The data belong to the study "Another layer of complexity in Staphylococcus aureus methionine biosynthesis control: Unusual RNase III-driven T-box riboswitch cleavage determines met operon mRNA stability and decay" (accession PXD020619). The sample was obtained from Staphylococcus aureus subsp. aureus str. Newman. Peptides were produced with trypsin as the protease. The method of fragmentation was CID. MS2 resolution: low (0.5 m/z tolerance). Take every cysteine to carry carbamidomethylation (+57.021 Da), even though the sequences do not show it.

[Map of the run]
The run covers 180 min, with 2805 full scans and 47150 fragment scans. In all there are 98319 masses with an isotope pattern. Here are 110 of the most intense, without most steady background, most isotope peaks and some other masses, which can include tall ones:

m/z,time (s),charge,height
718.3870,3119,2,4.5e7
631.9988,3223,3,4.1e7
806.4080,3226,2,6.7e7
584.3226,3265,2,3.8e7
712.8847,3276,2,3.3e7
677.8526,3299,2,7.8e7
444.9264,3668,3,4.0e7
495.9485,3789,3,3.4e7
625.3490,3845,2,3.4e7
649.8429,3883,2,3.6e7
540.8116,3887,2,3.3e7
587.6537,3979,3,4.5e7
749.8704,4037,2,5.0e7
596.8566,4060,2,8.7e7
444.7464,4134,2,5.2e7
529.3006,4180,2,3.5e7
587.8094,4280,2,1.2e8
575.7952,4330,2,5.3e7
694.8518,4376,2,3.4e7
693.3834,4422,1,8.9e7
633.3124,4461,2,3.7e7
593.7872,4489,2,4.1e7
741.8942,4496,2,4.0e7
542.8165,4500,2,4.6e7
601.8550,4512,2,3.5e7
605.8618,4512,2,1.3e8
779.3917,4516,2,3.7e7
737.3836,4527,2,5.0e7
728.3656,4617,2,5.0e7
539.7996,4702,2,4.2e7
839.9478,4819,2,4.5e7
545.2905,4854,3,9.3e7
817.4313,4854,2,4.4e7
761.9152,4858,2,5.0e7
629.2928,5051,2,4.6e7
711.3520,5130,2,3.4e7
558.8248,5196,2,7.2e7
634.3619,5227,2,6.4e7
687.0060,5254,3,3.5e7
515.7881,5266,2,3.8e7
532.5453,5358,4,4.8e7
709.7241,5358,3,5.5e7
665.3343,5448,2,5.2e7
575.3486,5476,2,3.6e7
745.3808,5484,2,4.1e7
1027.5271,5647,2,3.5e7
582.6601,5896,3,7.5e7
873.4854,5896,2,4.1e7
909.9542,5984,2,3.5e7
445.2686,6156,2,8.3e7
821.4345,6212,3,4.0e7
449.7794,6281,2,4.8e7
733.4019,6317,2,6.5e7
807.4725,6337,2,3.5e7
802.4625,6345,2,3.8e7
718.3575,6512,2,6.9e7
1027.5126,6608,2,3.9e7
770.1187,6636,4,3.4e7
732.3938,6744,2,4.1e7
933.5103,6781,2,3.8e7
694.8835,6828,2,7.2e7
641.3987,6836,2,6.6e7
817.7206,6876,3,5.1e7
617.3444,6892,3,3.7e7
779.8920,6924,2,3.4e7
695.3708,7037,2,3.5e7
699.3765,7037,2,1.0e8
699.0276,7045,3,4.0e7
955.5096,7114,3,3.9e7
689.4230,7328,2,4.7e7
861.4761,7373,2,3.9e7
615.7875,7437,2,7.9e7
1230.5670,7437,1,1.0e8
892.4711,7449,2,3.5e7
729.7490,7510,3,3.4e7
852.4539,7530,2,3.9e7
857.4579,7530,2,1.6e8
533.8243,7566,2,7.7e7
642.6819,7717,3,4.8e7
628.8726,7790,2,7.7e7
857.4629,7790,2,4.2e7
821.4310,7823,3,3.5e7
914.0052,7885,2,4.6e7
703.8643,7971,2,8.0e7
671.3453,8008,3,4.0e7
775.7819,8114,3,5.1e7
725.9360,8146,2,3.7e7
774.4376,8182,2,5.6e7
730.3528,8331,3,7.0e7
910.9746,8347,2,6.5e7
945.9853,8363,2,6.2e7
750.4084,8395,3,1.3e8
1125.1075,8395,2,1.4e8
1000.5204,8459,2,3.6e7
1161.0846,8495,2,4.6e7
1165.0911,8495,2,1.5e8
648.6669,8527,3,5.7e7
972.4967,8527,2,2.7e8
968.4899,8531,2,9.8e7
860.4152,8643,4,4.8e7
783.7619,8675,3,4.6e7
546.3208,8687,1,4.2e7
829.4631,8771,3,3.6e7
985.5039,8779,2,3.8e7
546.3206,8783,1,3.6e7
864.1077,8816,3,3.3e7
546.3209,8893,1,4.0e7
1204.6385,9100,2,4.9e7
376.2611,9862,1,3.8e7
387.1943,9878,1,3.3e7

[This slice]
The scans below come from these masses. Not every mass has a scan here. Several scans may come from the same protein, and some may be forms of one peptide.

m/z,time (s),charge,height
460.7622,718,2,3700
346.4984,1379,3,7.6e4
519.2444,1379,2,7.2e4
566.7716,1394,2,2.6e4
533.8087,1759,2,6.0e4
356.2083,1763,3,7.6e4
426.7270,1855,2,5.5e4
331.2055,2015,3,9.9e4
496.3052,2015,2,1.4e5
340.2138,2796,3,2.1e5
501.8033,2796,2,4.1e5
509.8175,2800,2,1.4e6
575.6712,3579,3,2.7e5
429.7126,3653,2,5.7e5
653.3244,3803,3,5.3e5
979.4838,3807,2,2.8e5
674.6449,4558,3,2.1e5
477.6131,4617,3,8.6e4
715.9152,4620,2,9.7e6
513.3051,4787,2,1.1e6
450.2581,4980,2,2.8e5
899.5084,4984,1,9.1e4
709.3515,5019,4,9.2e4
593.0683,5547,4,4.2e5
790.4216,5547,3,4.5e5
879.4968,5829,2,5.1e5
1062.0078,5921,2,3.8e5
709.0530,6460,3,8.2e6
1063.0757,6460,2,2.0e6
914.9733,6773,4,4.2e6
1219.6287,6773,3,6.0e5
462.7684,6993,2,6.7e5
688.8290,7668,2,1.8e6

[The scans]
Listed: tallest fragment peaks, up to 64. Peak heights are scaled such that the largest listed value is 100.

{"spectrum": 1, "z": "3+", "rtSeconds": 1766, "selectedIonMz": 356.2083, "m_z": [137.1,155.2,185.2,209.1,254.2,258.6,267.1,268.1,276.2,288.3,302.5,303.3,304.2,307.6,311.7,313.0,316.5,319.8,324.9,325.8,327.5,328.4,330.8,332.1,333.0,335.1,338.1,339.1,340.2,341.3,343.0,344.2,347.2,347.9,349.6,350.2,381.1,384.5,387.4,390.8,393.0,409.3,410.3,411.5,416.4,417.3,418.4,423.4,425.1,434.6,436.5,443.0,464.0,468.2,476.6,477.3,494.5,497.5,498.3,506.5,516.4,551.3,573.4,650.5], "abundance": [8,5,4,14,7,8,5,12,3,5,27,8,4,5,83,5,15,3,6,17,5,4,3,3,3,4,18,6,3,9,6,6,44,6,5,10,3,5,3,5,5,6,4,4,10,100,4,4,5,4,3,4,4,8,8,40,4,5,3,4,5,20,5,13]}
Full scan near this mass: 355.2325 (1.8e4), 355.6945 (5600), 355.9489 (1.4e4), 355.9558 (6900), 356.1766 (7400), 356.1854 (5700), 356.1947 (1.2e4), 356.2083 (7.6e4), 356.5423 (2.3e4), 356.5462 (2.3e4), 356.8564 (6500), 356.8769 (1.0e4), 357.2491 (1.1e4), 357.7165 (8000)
Matches:
1. LK[+8.0142]DEGVYVK[+8.0142] | 99%
From: Putative pyridoxal phosphate-dependent acyltransferase (SAV0550, P60121)
Fragment matches: 137.1 is y1-H2O, 155.2 is y1, 209.1 is y3^2, 254.2 is y2, 325.8 is b6^2, 347.2 is b3-H2O, 350.2 is p-H2O^3, 417.3 is y3, 418.4 is y3 isotope, 477.3 is y8^2, 516.4 is y4, 551.3 is b5, 573.4 is y5, 650.5 is b6

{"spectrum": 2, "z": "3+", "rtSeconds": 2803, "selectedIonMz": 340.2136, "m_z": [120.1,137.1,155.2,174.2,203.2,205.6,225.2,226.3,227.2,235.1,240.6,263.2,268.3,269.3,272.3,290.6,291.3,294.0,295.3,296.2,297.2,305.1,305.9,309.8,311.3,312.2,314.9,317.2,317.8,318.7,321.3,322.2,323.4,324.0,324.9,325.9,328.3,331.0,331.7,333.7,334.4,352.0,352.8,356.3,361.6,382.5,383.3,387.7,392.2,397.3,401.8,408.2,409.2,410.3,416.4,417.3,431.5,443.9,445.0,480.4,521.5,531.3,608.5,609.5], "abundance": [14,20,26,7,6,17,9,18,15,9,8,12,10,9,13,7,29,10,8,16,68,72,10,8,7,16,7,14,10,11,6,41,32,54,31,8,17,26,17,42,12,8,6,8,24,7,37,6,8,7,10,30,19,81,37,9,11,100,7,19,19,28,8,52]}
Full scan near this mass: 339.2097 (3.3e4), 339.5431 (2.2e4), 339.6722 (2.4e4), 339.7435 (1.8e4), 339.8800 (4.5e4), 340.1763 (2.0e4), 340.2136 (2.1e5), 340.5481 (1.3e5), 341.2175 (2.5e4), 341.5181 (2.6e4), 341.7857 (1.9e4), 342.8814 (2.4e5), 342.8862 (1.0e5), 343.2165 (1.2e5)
Matches:
1. K[+8.0142]VFPELAAK[+8.0142] | 99%
From: Aspartyl/glutamyl-tRNA(Asn/Gln) amidotransferase subunit B (gatB, A6QIC7)
Fragment matches: 120.1 is immonium F, 155.2 is y1, 226.3 is y2, 297.2 is y3, 305.1 is b5^2, 318.7 is y6^2, 334.4 is p-H2O^3, 383.3 is b3, 392.2 is y7^2, 397.3 is b7^2, 410.3 is y4, 480.4 is b4, 609.5 is b5

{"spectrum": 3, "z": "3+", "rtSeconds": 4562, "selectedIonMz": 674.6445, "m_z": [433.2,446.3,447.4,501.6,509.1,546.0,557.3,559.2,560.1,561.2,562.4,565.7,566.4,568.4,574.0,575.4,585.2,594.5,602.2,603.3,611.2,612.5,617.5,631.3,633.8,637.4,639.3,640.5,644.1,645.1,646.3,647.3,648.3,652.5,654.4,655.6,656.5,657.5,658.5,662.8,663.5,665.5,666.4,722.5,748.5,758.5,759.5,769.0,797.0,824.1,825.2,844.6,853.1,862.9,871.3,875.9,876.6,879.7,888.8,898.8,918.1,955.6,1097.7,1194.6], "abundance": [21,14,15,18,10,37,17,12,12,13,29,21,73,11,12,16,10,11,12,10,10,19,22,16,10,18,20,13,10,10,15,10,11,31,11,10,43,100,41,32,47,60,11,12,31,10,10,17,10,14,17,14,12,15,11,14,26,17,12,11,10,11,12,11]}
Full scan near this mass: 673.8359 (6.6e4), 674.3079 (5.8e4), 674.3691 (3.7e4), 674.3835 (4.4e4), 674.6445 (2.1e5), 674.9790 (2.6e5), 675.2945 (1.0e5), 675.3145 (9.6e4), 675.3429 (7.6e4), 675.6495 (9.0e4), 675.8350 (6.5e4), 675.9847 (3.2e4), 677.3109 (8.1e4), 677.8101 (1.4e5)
Matches:
1. FVNEALDNNEQSVEDYK[+8.0142] | 99%
From: Aspartyl/glutamyl-tRNA(Asn/Gln) amidotransferase subunit B (gatB, A6QIC7)
Fragment matches: 433.2 is y3, 562.4 is y4, 574.0 is b10^2, 617.5 is y10^2, 656.5 is b6-H2O, 657.5 is b6-NH3, 658.5 is b6-NH3 isotope, 748.5 is y6, 853.1 is b15^2, 876.6 is y7, 888.8 is y15^2

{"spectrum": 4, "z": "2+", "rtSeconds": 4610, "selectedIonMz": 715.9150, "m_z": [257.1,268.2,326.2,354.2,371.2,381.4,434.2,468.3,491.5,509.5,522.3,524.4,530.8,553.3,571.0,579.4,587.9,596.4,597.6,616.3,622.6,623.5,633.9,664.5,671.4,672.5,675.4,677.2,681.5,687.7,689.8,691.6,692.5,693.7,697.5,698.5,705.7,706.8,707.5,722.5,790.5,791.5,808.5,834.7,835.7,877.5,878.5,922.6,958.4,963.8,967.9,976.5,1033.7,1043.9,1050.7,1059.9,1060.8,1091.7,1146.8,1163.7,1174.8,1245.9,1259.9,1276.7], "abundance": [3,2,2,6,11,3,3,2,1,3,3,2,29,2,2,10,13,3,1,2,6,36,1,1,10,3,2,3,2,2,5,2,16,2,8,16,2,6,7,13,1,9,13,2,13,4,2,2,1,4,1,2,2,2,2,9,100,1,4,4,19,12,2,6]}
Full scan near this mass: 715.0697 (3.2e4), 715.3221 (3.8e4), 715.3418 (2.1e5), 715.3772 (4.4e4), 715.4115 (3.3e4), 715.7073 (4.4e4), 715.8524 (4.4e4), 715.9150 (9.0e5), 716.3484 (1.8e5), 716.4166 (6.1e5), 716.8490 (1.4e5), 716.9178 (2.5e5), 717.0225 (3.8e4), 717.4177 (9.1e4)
Matches:
1. GQANPQLVNQLLK[+8.0142] | 99%
From: Aspartyl/glutamyl-tRNA(Asn/Gln) amidotransferase subunit B (gatB, A6QIC7)
Fragment matches: 257.1 is b3, 354.2 is b4-NH3, 371.2 is b4, 381.4 is y3, 468.3 is b5, 509.5 is y4, 530.8 is y9^2, 579.4 is b6-NH3, 587.9 is y10^2, 596.4 is b6, 597.6 is b6 isotope, 623.5 is y5, 687.7 is y12^2, 692.5 is b7-NH3, 722.5 is y6, 790.5 is b8-H2O, 791.5 is b8-NH3, 808.5 is b8, 835.7 is y7, 922.6 is b9, 963.8 is y8, 1033.7 is b10-NH3, 1050.7 is b10, 1060.8 is y9, 1146.8 is b11-NH3, 1163.7 is b11, 1174.8 is y10, 1245.9 is y11, 1259.9 is b12-NH3, 1276.7 is b12

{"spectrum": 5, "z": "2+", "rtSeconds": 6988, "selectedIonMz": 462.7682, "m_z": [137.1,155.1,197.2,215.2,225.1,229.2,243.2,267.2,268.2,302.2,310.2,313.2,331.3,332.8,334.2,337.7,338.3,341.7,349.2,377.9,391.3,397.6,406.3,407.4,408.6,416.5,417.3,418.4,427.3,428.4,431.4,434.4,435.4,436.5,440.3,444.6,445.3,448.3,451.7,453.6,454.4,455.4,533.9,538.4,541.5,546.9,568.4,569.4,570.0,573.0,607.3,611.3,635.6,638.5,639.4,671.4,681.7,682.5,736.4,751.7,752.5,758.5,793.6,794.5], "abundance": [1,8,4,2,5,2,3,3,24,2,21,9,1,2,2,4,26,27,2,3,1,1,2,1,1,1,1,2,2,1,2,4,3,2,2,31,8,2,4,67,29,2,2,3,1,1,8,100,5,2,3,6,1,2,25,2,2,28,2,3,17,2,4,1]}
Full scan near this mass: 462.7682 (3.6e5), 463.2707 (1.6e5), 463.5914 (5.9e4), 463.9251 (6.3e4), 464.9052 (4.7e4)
Matches:
1. ELIDWLK[+8.0142] | 99%
From: Putative pyridoxal phosphate-dependent acyltransferase (SAV0550, P60121)
Fragment matches: 155.1 is y1, 215.2 is a2, 225.1 is b2-H2O, 243.2 is b2, 268.2 is y2, 338.3 is b3-H2O, 341.7 is y5^2, 453.6 is p-H2O^2, 569.4 is y4, 639.4 is b5-H2O, 682.5 is y5, 752.5 is b6-H2O

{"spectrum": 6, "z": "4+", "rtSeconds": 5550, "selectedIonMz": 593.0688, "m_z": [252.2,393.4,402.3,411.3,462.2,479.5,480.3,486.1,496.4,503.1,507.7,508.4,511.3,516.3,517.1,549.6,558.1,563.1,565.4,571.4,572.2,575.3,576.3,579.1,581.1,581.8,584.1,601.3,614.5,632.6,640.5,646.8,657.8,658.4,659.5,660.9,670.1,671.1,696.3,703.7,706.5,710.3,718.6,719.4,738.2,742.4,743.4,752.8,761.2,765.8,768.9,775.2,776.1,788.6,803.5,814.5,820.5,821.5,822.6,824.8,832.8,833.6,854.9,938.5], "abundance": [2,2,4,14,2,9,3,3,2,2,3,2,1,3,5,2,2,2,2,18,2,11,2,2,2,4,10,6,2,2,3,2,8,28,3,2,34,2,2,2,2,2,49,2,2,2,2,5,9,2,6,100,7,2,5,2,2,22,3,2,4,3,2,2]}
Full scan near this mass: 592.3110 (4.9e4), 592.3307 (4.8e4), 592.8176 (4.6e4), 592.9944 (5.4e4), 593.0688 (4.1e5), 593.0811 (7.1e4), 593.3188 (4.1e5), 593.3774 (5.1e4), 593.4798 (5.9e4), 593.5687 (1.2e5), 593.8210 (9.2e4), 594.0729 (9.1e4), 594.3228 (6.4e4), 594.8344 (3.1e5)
Matches:
1. VHLAEIGHPVIGDPLYGDSTLR[+10.0083] | 90%
From: RNA pseudouridylate synthase (NWMN_1742, A0A0H3K905)
Fragment matches: 411.3 is y7^2, 479.5 is b14^3, 516.3 is y9^2, 571.4 is b16^3, 575.3 is b11-H2O^2 or b11-NH3^2, 584.1 is b11^2, 601.3 is y5, 657.8 is b19^3, 658.4 is y6, 659.5 is y6 isotope, 670.1 is b13^2, 718.6 is b14^2, 775.2 is b15^2, 803.5 is y7-H2O, 821.5 is y7, 822.6 is y7 isotope

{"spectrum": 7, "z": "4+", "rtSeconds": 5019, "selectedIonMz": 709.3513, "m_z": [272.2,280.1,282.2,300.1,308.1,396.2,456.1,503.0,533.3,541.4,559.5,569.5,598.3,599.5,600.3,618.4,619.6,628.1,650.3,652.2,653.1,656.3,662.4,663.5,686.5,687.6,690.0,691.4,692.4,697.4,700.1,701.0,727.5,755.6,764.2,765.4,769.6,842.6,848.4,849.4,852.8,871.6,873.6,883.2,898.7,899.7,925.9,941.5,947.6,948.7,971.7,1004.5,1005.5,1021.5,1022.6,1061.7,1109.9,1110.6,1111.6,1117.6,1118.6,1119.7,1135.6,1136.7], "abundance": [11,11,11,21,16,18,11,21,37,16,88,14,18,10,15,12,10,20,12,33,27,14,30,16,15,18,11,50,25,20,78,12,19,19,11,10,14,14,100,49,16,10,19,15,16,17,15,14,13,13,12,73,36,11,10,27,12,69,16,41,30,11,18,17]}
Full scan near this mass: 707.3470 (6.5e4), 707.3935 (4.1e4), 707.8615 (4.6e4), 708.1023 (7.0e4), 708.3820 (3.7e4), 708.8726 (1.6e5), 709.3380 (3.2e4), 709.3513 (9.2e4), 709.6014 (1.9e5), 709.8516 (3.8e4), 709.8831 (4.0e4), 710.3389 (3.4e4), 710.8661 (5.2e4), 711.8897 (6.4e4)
Matches:
1. GLEYEEK[+8.0142]R[+10.0083]QEEELLNGGEIGQETR[+10.0083] | 35%
From: Aspartyl/glutamyl-tRNA(Asn/Gln) amidotransferase subunit B (gatB, A6QIC7), if the peptide is right
Fragment matches: 272.2 is a3 or y4^2, 282.2 is b3-H2O, 300.1 is b3, 600.3 is y5, 842.6 is y15^2 or y7, 883.2 is b14^2, 1061.7 is b18^2

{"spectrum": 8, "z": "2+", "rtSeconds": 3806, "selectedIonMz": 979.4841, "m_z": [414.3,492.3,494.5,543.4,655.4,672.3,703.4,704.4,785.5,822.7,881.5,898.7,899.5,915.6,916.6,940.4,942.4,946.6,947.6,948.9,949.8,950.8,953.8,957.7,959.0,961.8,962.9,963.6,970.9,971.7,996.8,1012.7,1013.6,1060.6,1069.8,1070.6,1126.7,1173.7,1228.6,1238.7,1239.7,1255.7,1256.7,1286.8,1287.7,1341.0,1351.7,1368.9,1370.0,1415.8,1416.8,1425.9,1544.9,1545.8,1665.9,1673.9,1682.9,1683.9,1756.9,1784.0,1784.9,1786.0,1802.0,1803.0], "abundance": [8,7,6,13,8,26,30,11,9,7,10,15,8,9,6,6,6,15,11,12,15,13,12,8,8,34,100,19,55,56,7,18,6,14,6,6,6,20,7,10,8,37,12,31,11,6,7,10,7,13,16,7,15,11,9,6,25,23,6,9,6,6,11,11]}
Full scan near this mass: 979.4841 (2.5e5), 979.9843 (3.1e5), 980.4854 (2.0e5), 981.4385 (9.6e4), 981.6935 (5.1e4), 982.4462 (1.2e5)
Matches:
1. RQEEELLNGGEIGQETR | 99%
From: Aspartyl/glutamyl-tRNA(Asn/Gln) amidotransferase subunit B (gatB, A6QIC7)
Fragment matches: 414.3 is b3, 543.4 is b4, 655.4 is b5-NH3, 672.3 is b5, 703.4 is y6, 704.4 is y6 isotope, 785.5 is b6, 881.5 is b7-NH3, 898.7 is b7, 899.5 is b7 isotope, 946.6 is y9, 947.6 is y9 isotope, 970.9 is p-H2O^2, 1012.7 is b8, 1013.6 is b8 isotope, 1060.6 is y10, 1069.8 is b9, 1126.7 is b10, 1173.7 is y11, 1238.7 is b11-NH3, 1239.7 is b11-NH3 isotope, 1255.7 is b11, 1256.7 is b11 isotope, 1286.8 is y12, 1287.7 is y12 isotope, 1351.7 is b12-NH3, 1368.9 is b12, 1370.0 is b12 isotope, 1415.8 is y13, 1425.9 is b13, 1544.9 is y14, 1545.8 is y14 isotope, 1665.9 is b15-NH3, 1673.9 is y15, 1682.9 is b15, 1683.9 is b15 isotope, 1784.0 is b16, 1802.0 is y16, 1803.0 is y16 isotope

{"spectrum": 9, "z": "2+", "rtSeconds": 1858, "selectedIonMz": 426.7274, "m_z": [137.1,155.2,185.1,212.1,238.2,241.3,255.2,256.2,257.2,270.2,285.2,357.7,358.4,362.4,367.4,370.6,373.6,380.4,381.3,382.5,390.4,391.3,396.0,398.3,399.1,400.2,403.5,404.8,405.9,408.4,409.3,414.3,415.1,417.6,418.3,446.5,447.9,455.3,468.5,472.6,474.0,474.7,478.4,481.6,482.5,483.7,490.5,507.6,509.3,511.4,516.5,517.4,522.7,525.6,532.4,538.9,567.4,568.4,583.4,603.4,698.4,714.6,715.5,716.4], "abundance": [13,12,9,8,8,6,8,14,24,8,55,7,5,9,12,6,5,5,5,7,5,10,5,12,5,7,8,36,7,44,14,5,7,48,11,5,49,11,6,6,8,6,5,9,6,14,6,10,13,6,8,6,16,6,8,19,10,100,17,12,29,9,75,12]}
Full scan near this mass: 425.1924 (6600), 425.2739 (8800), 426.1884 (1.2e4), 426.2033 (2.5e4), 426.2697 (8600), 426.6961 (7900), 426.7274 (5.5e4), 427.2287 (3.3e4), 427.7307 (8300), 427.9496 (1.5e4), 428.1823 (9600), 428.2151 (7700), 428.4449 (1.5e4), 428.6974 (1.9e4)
Matches:
1. HFGLQDK[+8.0142] | 99%
From: Putative pyridoxal phosphate-dependent acyltransferase (SAV0550, P60121)
Fragment matches: 155.2 is y1, 256.2 is y4^2, 257.2 is a2, 270.2 is y2, 285.2 is b2, 381.3 is y3-NH3, 398.3 is y3, 417.6 is p-H2O^2, 455.3 is b4, 511.4 is y4, 568.4 is y5, 583.4 is b5, 698.4 is b6, 715.5 is y6, 716.4 is y6 isotope

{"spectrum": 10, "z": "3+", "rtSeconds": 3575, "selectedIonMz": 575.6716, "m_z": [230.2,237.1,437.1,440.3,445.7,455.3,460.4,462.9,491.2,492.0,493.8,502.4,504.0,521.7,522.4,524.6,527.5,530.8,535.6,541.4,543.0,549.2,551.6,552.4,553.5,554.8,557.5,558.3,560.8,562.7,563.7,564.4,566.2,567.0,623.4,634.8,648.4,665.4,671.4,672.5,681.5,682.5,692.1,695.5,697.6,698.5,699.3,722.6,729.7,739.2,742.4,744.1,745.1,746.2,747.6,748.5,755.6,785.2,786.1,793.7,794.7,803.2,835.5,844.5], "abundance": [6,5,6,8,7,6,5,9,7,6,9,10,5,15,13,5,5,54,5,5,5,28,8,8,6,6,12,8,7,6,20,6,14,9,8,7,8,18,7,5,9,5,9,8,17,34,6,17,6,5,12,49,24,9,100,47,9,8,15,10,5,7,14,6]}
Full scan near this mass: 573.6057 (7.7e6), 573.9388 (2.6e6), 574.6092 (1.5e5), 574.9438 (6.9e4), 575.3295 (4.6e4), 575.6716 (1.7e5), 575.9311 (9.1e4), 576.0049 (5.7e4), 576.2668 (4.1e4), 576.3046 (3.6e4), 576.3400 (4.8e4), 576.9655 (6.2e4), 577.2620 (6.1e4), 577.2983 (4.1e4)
Relative to scan 4, the neutral mass is about 294.18 Da heavier. Shared peaks include scan 4's y6, y7 and y9^2. Moved by the same mass: that scan's b4 to 665.4 (b7 here).
Matches:
1. ASK[+8.0142]GQANPQLVNQLLK[+8.0142] | 99%
From: Aspartyl/glutamyl-tRNA(Asn/Gln) amidotransferase subunit B (gatB, A6QIC7)
Fragment matches: 502.4 is b10^2, 530.8 is y9^2, 623.4 is y5 or y11^2, 648.4 is b7-NH3, 665.4 is b7, 722.6 is y6, 729.7 is b14^2, 786.1 is b15^2, 835.5 is y7

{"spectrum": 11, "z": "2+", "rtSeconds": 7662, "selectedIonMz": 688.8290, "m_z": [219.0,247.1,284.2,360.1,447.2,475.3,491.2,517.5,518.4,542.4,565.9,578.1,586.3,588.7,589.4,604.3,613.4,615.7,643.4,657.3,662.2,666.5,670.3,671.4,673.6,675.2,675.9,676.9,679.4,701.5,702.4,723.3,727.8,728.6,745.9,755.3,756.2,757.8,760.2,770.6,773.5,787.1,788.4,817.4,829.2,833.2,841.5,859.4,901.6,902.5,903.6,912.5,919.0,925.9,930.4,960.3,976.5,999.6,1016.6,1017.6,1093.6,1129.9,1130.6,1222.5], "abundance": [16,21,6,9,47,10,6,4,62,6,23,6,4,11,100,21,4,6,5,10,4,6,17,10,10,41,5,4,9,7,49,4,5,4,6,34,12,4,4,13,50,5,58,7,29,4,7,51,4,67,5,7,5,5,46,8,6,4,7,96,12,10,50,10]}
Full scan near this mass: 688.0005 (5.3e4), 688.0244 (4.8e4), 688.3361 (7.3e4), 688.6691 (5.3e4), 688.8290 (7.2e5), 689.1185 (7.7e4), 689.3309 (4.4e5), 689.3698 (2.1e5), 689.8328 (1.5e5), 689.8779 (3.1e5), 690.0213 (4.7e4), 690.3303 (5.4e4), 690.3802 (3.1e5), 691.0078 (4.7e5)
Matches:
1. DMLDEAIAAYEK[+8.0142] | 99%
From: Putative pyridoxal phosphate-dependent acyltransferase (SAV0550, P60121)
Fragment matches: 219.0 is a2, 247.1 is b2, 284.2 is y2, 360.1 is b3, 447.2 is y3, 475.3 is b4, 518.4 is y4, 565.9 is y10^2, 586.3 is b5-H2O, 589.4 is y5, 604.3 is b5, 657.3 is b6-H2O, 675.2 is b6, 702.4 is y6, 773.5 is y7, 788.4 is b7, 841.5 is b8-H2O, 859.4 is b8, 902.5 is y8, 903.6 is y8 isotope, 912.5 is b9-H2O, 930.4 is b9, 999.6 is y9-H2O, 1017.6 is y9, 1093.6 is b10, 1130.6 is y10, 1222.5 is b11

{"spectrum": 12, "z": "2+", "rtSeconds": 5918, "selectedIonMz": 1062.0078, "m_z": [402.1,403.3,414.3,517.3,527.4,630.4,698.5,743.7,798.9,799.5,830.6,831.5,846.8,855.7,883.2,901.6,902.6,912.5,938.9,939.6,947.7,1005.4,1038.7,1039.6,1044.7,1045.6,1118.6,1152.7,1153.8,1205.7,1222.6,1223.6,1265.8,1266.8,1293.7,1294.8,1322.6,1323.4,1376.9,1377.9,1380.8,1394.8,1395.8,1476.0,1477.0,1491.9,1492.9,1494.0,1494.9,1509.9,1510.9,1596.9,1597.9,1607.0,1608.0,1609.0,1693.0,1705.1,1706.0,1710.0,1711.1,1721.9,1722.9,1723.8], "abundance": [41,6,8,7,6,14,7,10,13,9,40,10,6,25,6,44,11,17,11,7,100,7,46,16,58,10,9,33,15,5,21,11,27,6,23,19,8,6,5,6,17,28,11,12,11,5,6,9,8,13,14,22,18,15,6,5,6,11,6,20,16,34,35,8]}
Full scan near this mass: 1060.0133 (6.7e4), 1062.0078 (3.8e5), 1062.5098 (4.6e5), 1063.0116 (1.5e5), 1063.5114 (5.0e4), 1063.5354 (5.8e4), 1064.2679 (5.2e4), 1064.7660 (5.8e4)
Matches:
1. NDAILSDELNHASIIDGCR[+10.0083] | 99%
From: Putative pyridoxal phosphate-dependent acyltransferase (SAV0550, P60121)
Fragment matches: 402.1 is y3, 403.3 is y3 isotope, 414.3 is b4, 517.3 is y4, 527.4 is b5, 630.4 is y5, 743.7 is y6, 830.6 is y7, 831.5 is y7 isotope, 846.8 is y15-H2O^2, 855.7 is y15^2, 901.6 is y8, 902.6 is y8 isotope, 947.7 is y17^2, 1005.4 is y18^2, 1038.7 is y9, 1039.6 is y9 isotope, 1152.7 is y10, 1153.8 is y10 isotope, 1205.7 is b11-NH3, 1222.6 is b11, 1223.6 is b11 isotope, 1265.8 is y11, 1266.8 is y11 isotope, 1293.7 is b12, 1294.8 is b12 isotope, 1376.9 is y12-H2O, 1377.9 is y12-NH3, 1380.8 is b13, 1394.8 is y12, 1395.8 is y12 isotope, 1491.9 is y13-H2O, 1492.9 is y13-NH3, 1494.0 is b14, 1494.9 is b14 isotope, 1509.9 is y13, 1510.9 is y13 isotope, 1596.9 is y14, 1597.9 is y14 isotope, 1607.0 is b15, 1608.0 is b15 isotope, 1693.0 is y15-NH3, 1710.0 is y15, 1711.1 is y15 isotope, 1721.9 is b16, 1722.9 is b16 isotope

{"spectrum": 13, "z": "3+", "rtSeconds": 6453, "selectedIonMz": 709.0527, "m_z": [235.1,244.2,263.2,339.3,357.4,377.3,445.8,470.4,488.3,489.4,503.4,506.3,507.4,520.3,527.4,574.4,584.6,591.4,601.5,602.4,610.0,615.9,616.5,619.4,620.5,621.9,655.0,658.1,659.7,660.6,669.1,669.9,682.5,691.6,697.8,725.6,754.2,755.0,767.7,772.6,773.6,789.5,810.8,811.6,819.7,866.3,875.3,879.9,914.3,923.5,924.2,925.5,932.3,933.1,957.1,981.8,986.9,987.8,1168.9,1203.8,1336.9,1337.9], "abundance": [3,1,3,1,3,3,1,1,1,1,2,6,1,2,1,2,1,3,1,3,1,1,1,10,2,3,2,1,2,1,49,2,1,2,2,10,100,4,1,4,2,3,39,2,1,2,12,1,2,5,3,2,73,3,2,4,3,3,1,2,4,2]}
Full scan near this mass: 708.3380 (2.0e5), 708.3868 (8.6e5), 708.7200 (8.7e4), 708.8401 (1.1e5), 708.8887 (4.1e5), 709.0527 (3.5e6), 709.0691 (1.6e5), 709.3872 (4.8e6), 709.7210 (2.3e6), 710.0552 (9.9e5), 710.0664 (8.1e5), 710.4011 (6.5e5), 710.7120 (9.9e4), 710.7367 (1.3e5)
Matches:
1. YVNELGLPAYDAHVLTLTK[+8.0142] | 99%
From: Aspartyl/glutamyl-tRNA(Asn/Gln) amidotransferase subunit B (gatB, A6QIC7)
Fragment matches: 235.1 is a2, 263.2 is b2, 377.3 is b3, 506.3 is b4, 507.4 is b4 isotope, 591.4 is a5, 602.4 is b5-NH3, 619.4 is b5, 620.5 is b5 isotope, 621.9 is y17^3, 655.0 is y18^3, 669.1 is y12^2, 725.6 is y13^2, 754.2 is y14^2, 789.5 is b7, 810.8 is y15^2, 875.3 is y16^2, 932.3 is y17^2, 981.8 is y18^2, 1336.9 is y12, 1337.9 is y12 isotope

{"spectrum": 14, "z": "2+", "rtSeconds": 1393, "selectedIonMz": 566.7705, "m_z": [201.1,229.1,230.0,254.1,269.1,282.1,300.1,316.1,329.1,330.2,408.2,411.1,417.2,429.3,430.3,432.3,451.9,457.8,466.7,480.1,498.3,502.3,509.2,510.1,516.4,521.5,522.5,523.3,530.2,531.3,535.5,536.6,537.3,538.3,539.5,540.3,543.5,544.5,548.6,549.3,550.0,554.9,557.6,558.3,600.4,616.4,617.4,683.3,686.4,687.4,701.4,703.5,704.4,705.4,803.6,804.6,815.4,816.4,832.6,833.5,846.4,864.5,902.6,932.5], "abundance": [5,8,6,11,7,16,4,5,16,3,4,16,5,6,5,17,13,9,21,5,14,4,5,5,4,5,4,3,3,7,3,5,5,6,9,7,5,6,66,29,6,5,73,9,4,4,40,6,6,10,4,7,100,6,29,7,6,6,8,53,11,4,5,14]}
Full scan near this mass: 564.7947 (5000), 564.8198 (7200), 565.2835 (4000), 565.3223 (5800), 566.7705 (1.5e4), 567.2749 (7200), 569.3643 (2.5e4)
Matches:
1. EAVESGQYNK[+8.0142] | 99%
From: Putative pyridoxal phosphate-dependent acyltransferase (SAV0550, P60121)
Fragment matches: 201.1 is b2, 269.1 is y2, 282.1 is b3-H2O, 300.1 is b3, 411.1 is b4-H2O, 417.2 is y7^2, 429.3 is b4, 432.3 is y3, 457.8 is y8-H2O^2, 466.7 is y8^2, 498.3 is b5-H2O, 502.3 is y9^2, 516.4 is b5, 557.6 is p-H2O^2, 617.4 is y5, 683.3 is b7-H2O, 686.4 is y6-H2O, 687.4 is y6-NH3, 701.4 is b7, 704.4 is y6, 705.4 is y6 isotope, 815.4 is y7-H2O, 833.5 is y7, 846.4 is b8-H2O, 864.5 is b8, 932.5 is y8

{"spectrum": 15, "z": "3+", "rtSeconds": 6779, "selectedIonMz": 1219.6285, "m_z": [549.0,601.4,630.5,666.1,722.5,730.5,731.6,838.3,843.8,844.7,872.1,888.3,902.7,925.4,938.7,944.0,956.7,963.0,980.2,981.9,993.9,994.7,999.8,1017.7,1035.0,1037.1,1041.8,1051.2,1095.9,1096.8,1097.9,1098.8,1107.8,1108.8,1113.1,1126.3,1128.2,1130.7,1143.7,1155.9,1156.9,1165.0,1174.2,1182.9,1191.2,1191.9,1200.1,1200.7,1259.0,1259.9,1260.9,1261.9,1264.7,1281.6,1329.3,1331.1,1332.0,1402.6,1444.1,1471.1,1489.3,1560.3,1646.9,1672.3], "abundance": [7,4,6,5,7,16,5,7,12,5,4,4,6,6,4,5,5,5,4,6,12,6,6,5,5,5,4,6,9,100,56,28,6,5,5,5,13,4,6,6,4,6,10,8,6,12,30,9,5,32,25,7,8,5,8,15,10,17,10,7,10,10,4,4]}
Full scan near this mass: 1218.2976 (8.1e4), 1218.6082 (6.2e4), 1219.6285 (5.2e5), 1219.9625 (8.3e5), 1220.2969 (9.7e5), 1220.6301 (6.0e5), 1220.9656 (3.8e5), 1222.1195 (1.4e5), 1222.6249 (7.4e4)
Matches:
1. MFSPSPAHFGAEPNSNTNVIDLAYPGVLPVVNK[+8.0142]R[+10.0083] | 90%
From: Aspartyl/glutamyl-tRNA(Asn/Gln) amidotransferase subunit B (gatB, A6QIC7)
Fragment matches: 549.0 is y10^2, 666.1 is y12^2, 730.5 is y6, 731.6 is y6 isotope, 843.8 is y7, 844.7 is y7 isotope, 944.0 is b18^2, 981.9 is y9-H2O, 993.9 is y18^2 or b19^2, 999.8 is y9, 1096.8 is y10, 1097.9 is y10 isotope, 1107.8 is b21^2, 1130.7 is b11, 1259.9 is y11, 1260.9 is y11 isotope, 1264.7 is y23^2, 1331.1 is y12, 1332.0 is y12 isotope, 1444.1 is y13, 1672.3 is y15

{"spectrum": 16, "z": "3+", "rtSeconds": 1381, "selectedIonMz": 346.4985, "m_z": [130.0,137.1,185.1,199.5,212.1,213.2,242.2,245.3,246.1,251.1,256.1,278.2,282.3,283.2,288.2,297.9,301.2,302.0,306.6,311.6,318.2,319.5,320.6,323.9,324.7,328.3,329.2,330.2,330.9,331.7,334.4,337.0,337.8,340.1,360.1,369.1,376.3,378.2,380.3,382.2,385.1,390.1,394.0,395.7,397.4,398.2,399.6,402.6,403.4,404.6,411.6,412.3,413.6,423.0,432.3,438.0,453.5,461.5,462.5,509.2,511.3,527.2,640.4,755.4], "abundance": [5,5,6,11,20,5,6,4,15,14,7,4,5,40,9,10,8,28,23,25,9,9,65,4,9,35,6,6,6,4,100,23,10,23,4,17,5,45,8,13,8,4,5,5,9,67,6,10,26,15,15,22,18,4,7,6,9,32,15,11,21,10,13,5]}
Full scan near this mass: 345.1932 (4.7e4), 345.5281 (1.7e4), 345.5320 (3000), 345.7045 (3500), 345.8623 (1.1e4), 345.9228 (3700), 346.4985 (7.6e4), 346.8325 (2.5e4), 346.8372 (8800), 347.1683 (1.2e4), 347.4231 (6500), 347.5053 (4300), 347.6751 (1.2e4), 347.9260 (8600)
Matches:
1. LHMEEDAGK[+8.0142] | 99%
From: Aspartyl/glutamyl-tRNA(Asn/Gln) amidotransferase subunit B (gatB, A6QIC7)
Fragment matches: 199.5 is y4^2, 212.1 is y2, 251.1 is b2, 283.2 is y3, 320.6 is b5^2, 378.2 is b6^2, 382.2 is b3, 398.2 is y4, 413.6 is b7^2, 509.2 is y5-H2O, 511.3 is b4, 527.2 is y5, 640.4 is b5, 755.4 is b6

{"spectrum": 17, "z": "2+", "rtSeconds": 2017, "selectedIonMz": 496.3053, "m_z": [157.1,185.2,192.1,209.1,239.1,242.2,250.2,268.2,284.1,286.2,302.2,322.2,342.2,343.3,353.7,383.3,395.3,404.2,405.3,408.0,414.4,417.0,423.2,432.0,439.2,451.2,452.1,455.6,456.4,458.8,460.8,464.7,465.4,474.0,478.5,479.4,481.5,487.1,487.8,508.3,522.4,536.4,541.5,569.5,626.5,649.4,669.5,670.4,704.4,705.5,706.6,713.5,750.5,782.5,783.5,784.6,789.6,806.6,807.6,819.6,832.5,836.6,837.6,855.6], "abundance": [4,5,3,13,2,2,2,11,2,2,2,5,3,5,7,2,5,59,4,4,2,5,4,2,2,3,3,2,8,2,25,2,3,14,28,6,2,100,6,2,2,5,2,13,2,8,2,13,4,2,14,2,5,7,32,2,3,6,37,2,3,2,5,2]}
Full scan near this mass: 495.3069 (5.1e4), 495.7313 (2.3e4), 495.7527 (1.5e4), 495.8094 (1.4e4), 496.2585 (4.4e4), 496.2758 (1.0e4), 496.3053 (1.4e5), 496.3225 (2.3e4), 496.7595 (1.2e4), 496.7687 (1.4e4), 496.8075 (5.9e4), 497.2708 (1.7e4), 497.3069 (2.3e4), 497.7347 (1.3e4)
Matches:
1. AITHILTSK[+8.0142] | 99%
From: RNA pseudouridylate synthase (NWMN_1742, A0A0H3K905)
Fragment matches: 185.2 is b2, 242.2 is y2, 268.2 is b3-H2O, 286.2 is b3, 343.3 is y3, 404.2 is y7^2, 423.2 is b4, 456.4 is y4, 460.8 is y8^2, 487.1 is p-H2O^2, 536.4 is b5, 569.5 is y5, 649.4 is b6, 706.6 is y6, 750.5 is b7, 789.6 is y7-H2O, 807.6 is y7, 819.6 is b8-H2O, 837.6 is b8

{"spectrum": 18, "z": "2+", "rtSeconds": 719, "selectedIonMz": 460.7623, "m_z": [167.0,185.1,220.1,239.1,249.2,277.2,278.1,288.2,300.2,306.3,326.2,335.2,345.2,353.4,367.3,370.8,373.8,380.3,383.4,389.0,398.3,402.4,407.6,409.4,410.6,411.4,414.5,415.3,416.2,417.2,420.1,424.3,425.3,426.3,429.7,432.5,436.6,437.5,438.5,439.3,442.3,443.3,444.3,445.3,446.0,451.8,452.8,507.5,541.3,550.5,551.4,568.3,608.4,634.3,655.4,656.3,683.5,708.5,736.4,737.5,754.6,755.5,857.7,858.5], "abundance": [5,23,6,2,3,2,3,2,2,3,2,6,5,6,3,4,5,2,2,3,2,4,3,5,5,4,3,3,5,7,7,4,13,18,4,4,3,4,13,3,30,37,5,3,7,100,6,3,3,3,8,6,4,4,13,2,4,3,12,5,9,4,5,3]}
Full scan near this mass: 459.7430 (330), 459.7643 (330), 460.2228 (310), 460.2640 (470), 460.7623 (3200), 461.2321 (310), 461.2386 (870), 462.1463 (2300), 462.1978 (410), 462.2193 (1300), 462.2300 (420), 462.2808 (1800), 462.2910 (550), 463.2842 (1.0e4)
Matches:
1. R[+10.0083]VSPTGQR[+10.0083] | 99%
From: RNA pseudouridylate synthase (NWMN_1742, A0A0H3K905)
Fragment matches: 185.1 is y1, 249.2 is b2-NH3, 335.2 is b3-H2O, 451.8 is p-H2O^2, 551.4 is b5, 568.3 is y5, 608.4 is b6, 655.4 is y6, 656.3 is y6 isotope, 736.4 is b7, 754.6 is y7, 755.5 is y7 isotope

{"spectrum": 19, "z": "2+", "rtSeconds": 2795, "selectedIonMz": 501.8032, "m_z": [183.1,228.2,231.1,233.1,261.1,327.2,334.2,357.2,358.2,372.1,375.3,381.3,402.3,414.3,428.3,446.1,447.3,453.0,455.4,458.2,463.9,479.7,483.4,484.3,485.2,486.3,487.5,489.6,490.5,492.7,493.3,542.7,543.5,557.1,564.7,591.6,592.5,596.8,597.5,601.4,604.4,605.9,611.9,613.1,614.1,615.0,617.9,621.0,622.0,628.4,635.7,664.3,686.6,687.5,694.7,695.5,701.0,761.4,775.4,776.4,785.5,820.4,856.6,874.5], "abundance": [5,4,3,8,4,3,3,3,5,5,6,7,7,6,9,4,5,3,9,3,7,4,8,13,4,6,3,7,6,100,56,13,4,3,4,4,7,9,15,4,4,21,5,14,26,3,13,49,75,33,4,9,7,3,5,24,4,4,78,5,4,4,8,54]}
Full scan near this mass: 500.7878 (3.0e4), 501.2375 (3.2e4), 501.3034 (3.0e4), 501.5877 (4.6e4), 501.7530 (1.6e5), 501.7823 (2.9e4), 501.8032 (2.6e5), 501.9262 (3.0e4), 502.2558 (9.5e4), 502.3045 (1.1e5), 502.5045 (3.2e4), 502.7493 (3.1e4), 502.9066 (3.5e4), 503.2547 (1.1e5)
Matches:
1. KVFPELAAK | 98%
From: Aspartyl/glutamyl-tRNA(Asn/Gln) amidotransferase subunit B (gatB, A6QIC7)
Fragment matches: 228.2 is b2, 357.2 is b3-H2O, 358.2 is b3-NH3, 375.3 is b3, 402.3 is y4, 455.4 is b4-NH3, 492.7 is p-H2O^2, 601.4 is b5, 628.4 is y6, 775.4 is y7, 776.4 is y7 isotope, 785.5 is b7, 874.5 is y8

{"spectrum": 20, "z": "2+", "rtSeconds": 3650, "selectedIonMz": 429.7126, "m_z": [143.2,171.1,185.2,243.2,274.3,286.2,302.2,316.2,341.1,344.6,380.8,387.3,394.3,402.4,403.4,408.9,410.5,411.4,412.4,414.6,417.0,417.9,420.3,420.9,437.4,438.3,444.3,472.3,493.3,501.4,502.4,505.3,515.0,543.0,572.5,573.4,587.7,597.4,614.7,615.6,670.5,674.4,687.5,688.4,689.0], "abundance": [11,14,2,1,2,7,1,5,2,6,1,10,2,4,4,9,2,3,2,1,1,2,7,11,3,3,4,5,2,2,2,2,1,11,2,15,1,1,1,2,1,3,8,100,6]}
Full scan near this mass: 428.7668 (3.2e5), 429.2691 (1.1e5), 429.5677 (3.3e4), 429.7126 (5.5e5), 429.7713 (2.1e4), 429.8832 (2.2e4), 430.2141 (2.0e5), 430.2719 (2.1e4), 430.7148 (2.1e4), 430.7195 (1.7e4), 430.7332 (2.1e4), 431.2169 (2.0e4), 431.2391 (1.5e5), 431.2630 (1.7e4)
Matches:
1. AVDWAMR[+10.0083] | 99%
From: Aspartyl/glutamyl-tRNA(Asn/Gln) amidotransferase subunit B (gatB, A6QIC7)
Fragment matches: 143.2 is a2, 171.1 is b2, 185.2 is y1, 286.2 is b3, 316.2 is y2, 344.6 is y5^2, 387.3 is y3, 394.3 is y6^2, 420.9 is p-H2O^2, 444.3 is a4, 472.3 is b4, 573.4 is y4, 674.4 is b6, 688.4 is y5

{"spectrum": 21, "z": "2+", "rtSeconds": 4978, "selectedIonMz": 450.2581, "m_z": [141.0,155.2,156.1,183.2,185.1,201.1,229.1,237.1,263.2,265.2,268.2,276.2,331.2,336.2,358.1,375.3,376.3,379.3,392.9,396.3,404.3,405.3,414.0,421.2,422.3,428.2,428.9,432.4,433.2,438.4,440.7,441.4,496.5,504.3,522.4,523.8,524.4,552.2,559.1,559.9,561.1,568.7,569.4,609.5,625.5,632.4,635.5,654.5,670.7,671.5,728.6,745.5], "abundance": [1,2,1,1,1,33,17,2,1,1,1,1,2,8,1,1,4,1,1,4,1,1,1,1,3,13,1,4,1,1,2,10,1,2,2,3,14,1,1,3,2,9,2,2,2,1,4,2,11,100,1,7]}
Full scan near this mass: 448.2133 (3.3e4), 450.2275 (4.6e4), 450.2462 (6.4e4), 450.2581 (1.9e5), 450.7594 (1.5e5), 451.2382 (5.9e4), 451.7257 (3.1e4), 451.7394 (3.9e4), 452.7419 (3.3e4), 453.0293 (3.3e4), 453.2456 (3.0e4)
Matches:
1. DIFQQLK[+8.0142] | 99%
From: RNA pseudouridylate synthase (NWMN_1742, A0A0H3K905)
Fragment matches: 201.1 is a2, 229.1 is b2, 336.2 is y5^2, 376.3 is b3, 396.3 is y3, 441.4 is p-H2O^2, 524.4 is y4, 654.5 is y5-NH3, 671.5 is y5, 745.5 is b6

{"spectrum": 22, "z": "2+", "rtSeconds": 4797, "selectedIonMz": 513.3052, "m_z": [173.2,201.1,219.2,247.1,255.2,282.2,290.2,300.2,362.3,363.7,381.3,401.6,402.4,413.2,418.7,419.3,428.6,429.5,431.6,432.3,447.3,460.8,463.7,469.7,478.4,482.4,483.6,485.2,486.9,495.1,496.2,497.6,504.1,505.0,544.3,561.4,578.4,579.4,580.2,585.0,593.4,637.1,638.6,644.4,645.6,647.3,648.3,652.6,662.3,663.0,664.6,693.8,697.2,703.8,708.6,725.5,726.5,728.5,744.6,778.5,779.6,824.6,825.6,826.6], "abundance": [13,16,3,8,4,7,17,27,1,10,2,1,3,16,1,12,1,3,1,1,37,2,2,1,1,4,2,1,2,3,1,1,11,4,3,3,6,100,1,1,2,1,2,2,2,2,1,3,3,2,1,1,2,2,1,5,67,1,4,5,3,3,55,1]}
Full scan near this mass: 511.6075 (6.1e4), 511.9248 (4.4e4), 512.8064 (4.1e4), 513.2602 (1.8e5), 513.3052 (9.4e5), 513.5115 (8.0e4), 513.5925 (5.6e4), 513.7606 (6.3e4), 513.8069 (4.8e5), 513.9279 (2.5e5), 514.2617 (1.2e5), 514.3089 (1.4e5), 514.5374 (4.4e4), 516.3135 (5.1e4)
Matches:
1. SIVFPTVPR[+10.0083] | 99%
From: Putative pyridoxal phosphate-dependent acyltransferase (SAV0550, P60121)
Fragment matches: 173.2 is a2, 201.1 is b2, 290.2 is y5^2, 300.2 is b3, 363.7 is y6^2, 413.2 is y7^2, 419.3 is a4, 429.5 is b4-H2O, 447.3 is b4, 482.4 is y4, 544.3 is b5, 561.4 is y5-H2O, 579.4 is y5, 726.5 is y6, 744.6 is b7, 825.6 is y7, 826.6 is y7 isotope

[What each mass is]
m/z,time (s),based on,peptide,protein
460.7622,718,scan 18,R[+10.0083]VSPTGQR[+10.0083],RNA pseudouridylate synthase (A0A0H3K905)
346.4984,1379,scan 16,LHMEEDAGK[+8.0142],gatB
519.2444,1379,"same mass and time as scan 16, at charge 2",LHMEEDAGK[+8.0142],gatB
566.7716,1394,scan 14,EAVESGQYNK[+8.0142],SAV0550
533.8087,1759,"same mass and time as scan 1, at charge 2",LK[+8.0142]DEGVYVK[+8.0142],SAV0550
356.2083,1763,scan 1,LK[+8.0142]DEGVYVK[+8.0142],SAV0550
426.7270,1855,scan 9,HFGLQDK[+8.0142],SAV0550
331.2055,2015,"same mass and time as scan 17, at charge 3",AITHILTSK[+8.0142],RNA pseudouridylate synthase (A0A0H3K905)
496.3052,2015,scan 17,AITHILTSK[+8.0142],RNA pseudouridylate synthase (A0A0H3K905)
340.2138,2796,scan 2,K[+8.0142]VFPELAAK[+8.0142],gatB
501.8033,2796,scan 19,KVFPELAAK,gatB
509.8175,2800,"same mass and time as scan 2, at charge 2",K[+8.0142]VFPELAAK[+8.0142],gatB
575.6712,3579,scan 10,ASK[+8.0142]GQANPQLVNQLLK[+8.0142],gatB
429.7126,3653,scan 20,AVDWAMR[+10.0083],gatB
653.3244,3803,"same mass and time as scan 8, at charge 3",RQEEELLNGGEIGQETR,gatB
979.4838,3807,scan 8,RQEEELLNGGEIGQETR,gatB
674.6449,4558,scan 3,FVNEALDNNEQSVEDYK[+8.0142],gatB
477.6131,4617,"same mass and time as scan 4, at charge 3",GQANPQLVNQLLK[+8.0142],gatB
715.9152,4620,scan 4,GQANPQLVNQLLK[+8.0142],gatB
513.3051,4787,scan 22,SIVFPTVPR[+10.0083],SAV0550
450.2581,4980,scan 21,DIFQQLK[+8.0142],RNA pseudouridylate synthase (A0A0H3K905)
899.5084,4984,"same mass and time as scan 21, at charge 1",DIFQQLK[+8.0142],RNA pseudouridylate synthase (A0A0H3K905)
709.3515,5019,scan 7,GLEYEEK[+8.0142]R[+10.0083]QEEELLNGGEIGQETR[+10.0083] (only a guess),"gatB, if the peptide is right"
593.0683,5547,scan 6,VHLAEIGHPVIGDPLYGDSTLR[+10.0083],RNA pseudouridylate synthase (A0A0H3K905)
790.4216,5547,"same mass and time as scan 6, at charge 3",VHLAEIGHPVIGDPLYGDSTLR[+10.0083],RNA pseudouridylate synthase (A0A0H3K905)
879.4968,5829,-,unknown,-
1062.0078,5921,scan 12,NDAILSDELNHASIIDGCR[+10.0083],SAV0550
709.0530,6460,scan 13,YVNELGLPAYDAHVLTLTK[+8.0142],gatB
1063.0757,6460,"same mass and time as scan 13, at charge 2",YVNELGLPAYDAHVLTLTK[+8.0142],gatB
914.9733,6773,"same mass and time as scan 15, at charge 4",MFSPSPAHFGAEPNSNTNVIDLAYPGVLPVVNK[+8.0142]R[+10.0083],gatB
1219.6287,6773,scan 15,MFSPSPAHFGAEPNSNTNVIDLAYPGVLPVVNK[+8.0142]R[+10.0083],gatB
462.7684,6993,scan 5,ELIDWLK[+8.0142],SAV0550
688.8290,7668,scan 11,DMLDEAIAAYEK[+8.0142],SAV0550

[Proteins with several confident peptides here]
- Scans 1, 5, 9, 11, 12, 14 and 22: 7 peptides of Putative pyridoxal phosphate-dependent acyltransferase (SAV0550, P60121). These scans cover residues 125-143, 166-175, 227-233, 257-263, 343-360 and 376-387 of its 395 residues.
- Scans 2, 3, 4, 8, 10, 13, 15, 16, 19 and 20: 9 peptides of Aspartyl/glutamyl-tRNA(Asn/Gln) amidotransferase subunit B (gatB, A6QIC7). These scans cover residues 21-61, 121-129, 230-246, 303-321, 388-396, 421-437 and 454-469 of its 475 residues. Scan 7 may belong here too.
- Scans 6, 17, 18 and 21: 4 peptides of RNA pseudouridylate synthase (NWMN_1742, A0A0H3K905). These scans cover residues 16-22, 187-203 and 226-247 of its 273 residues.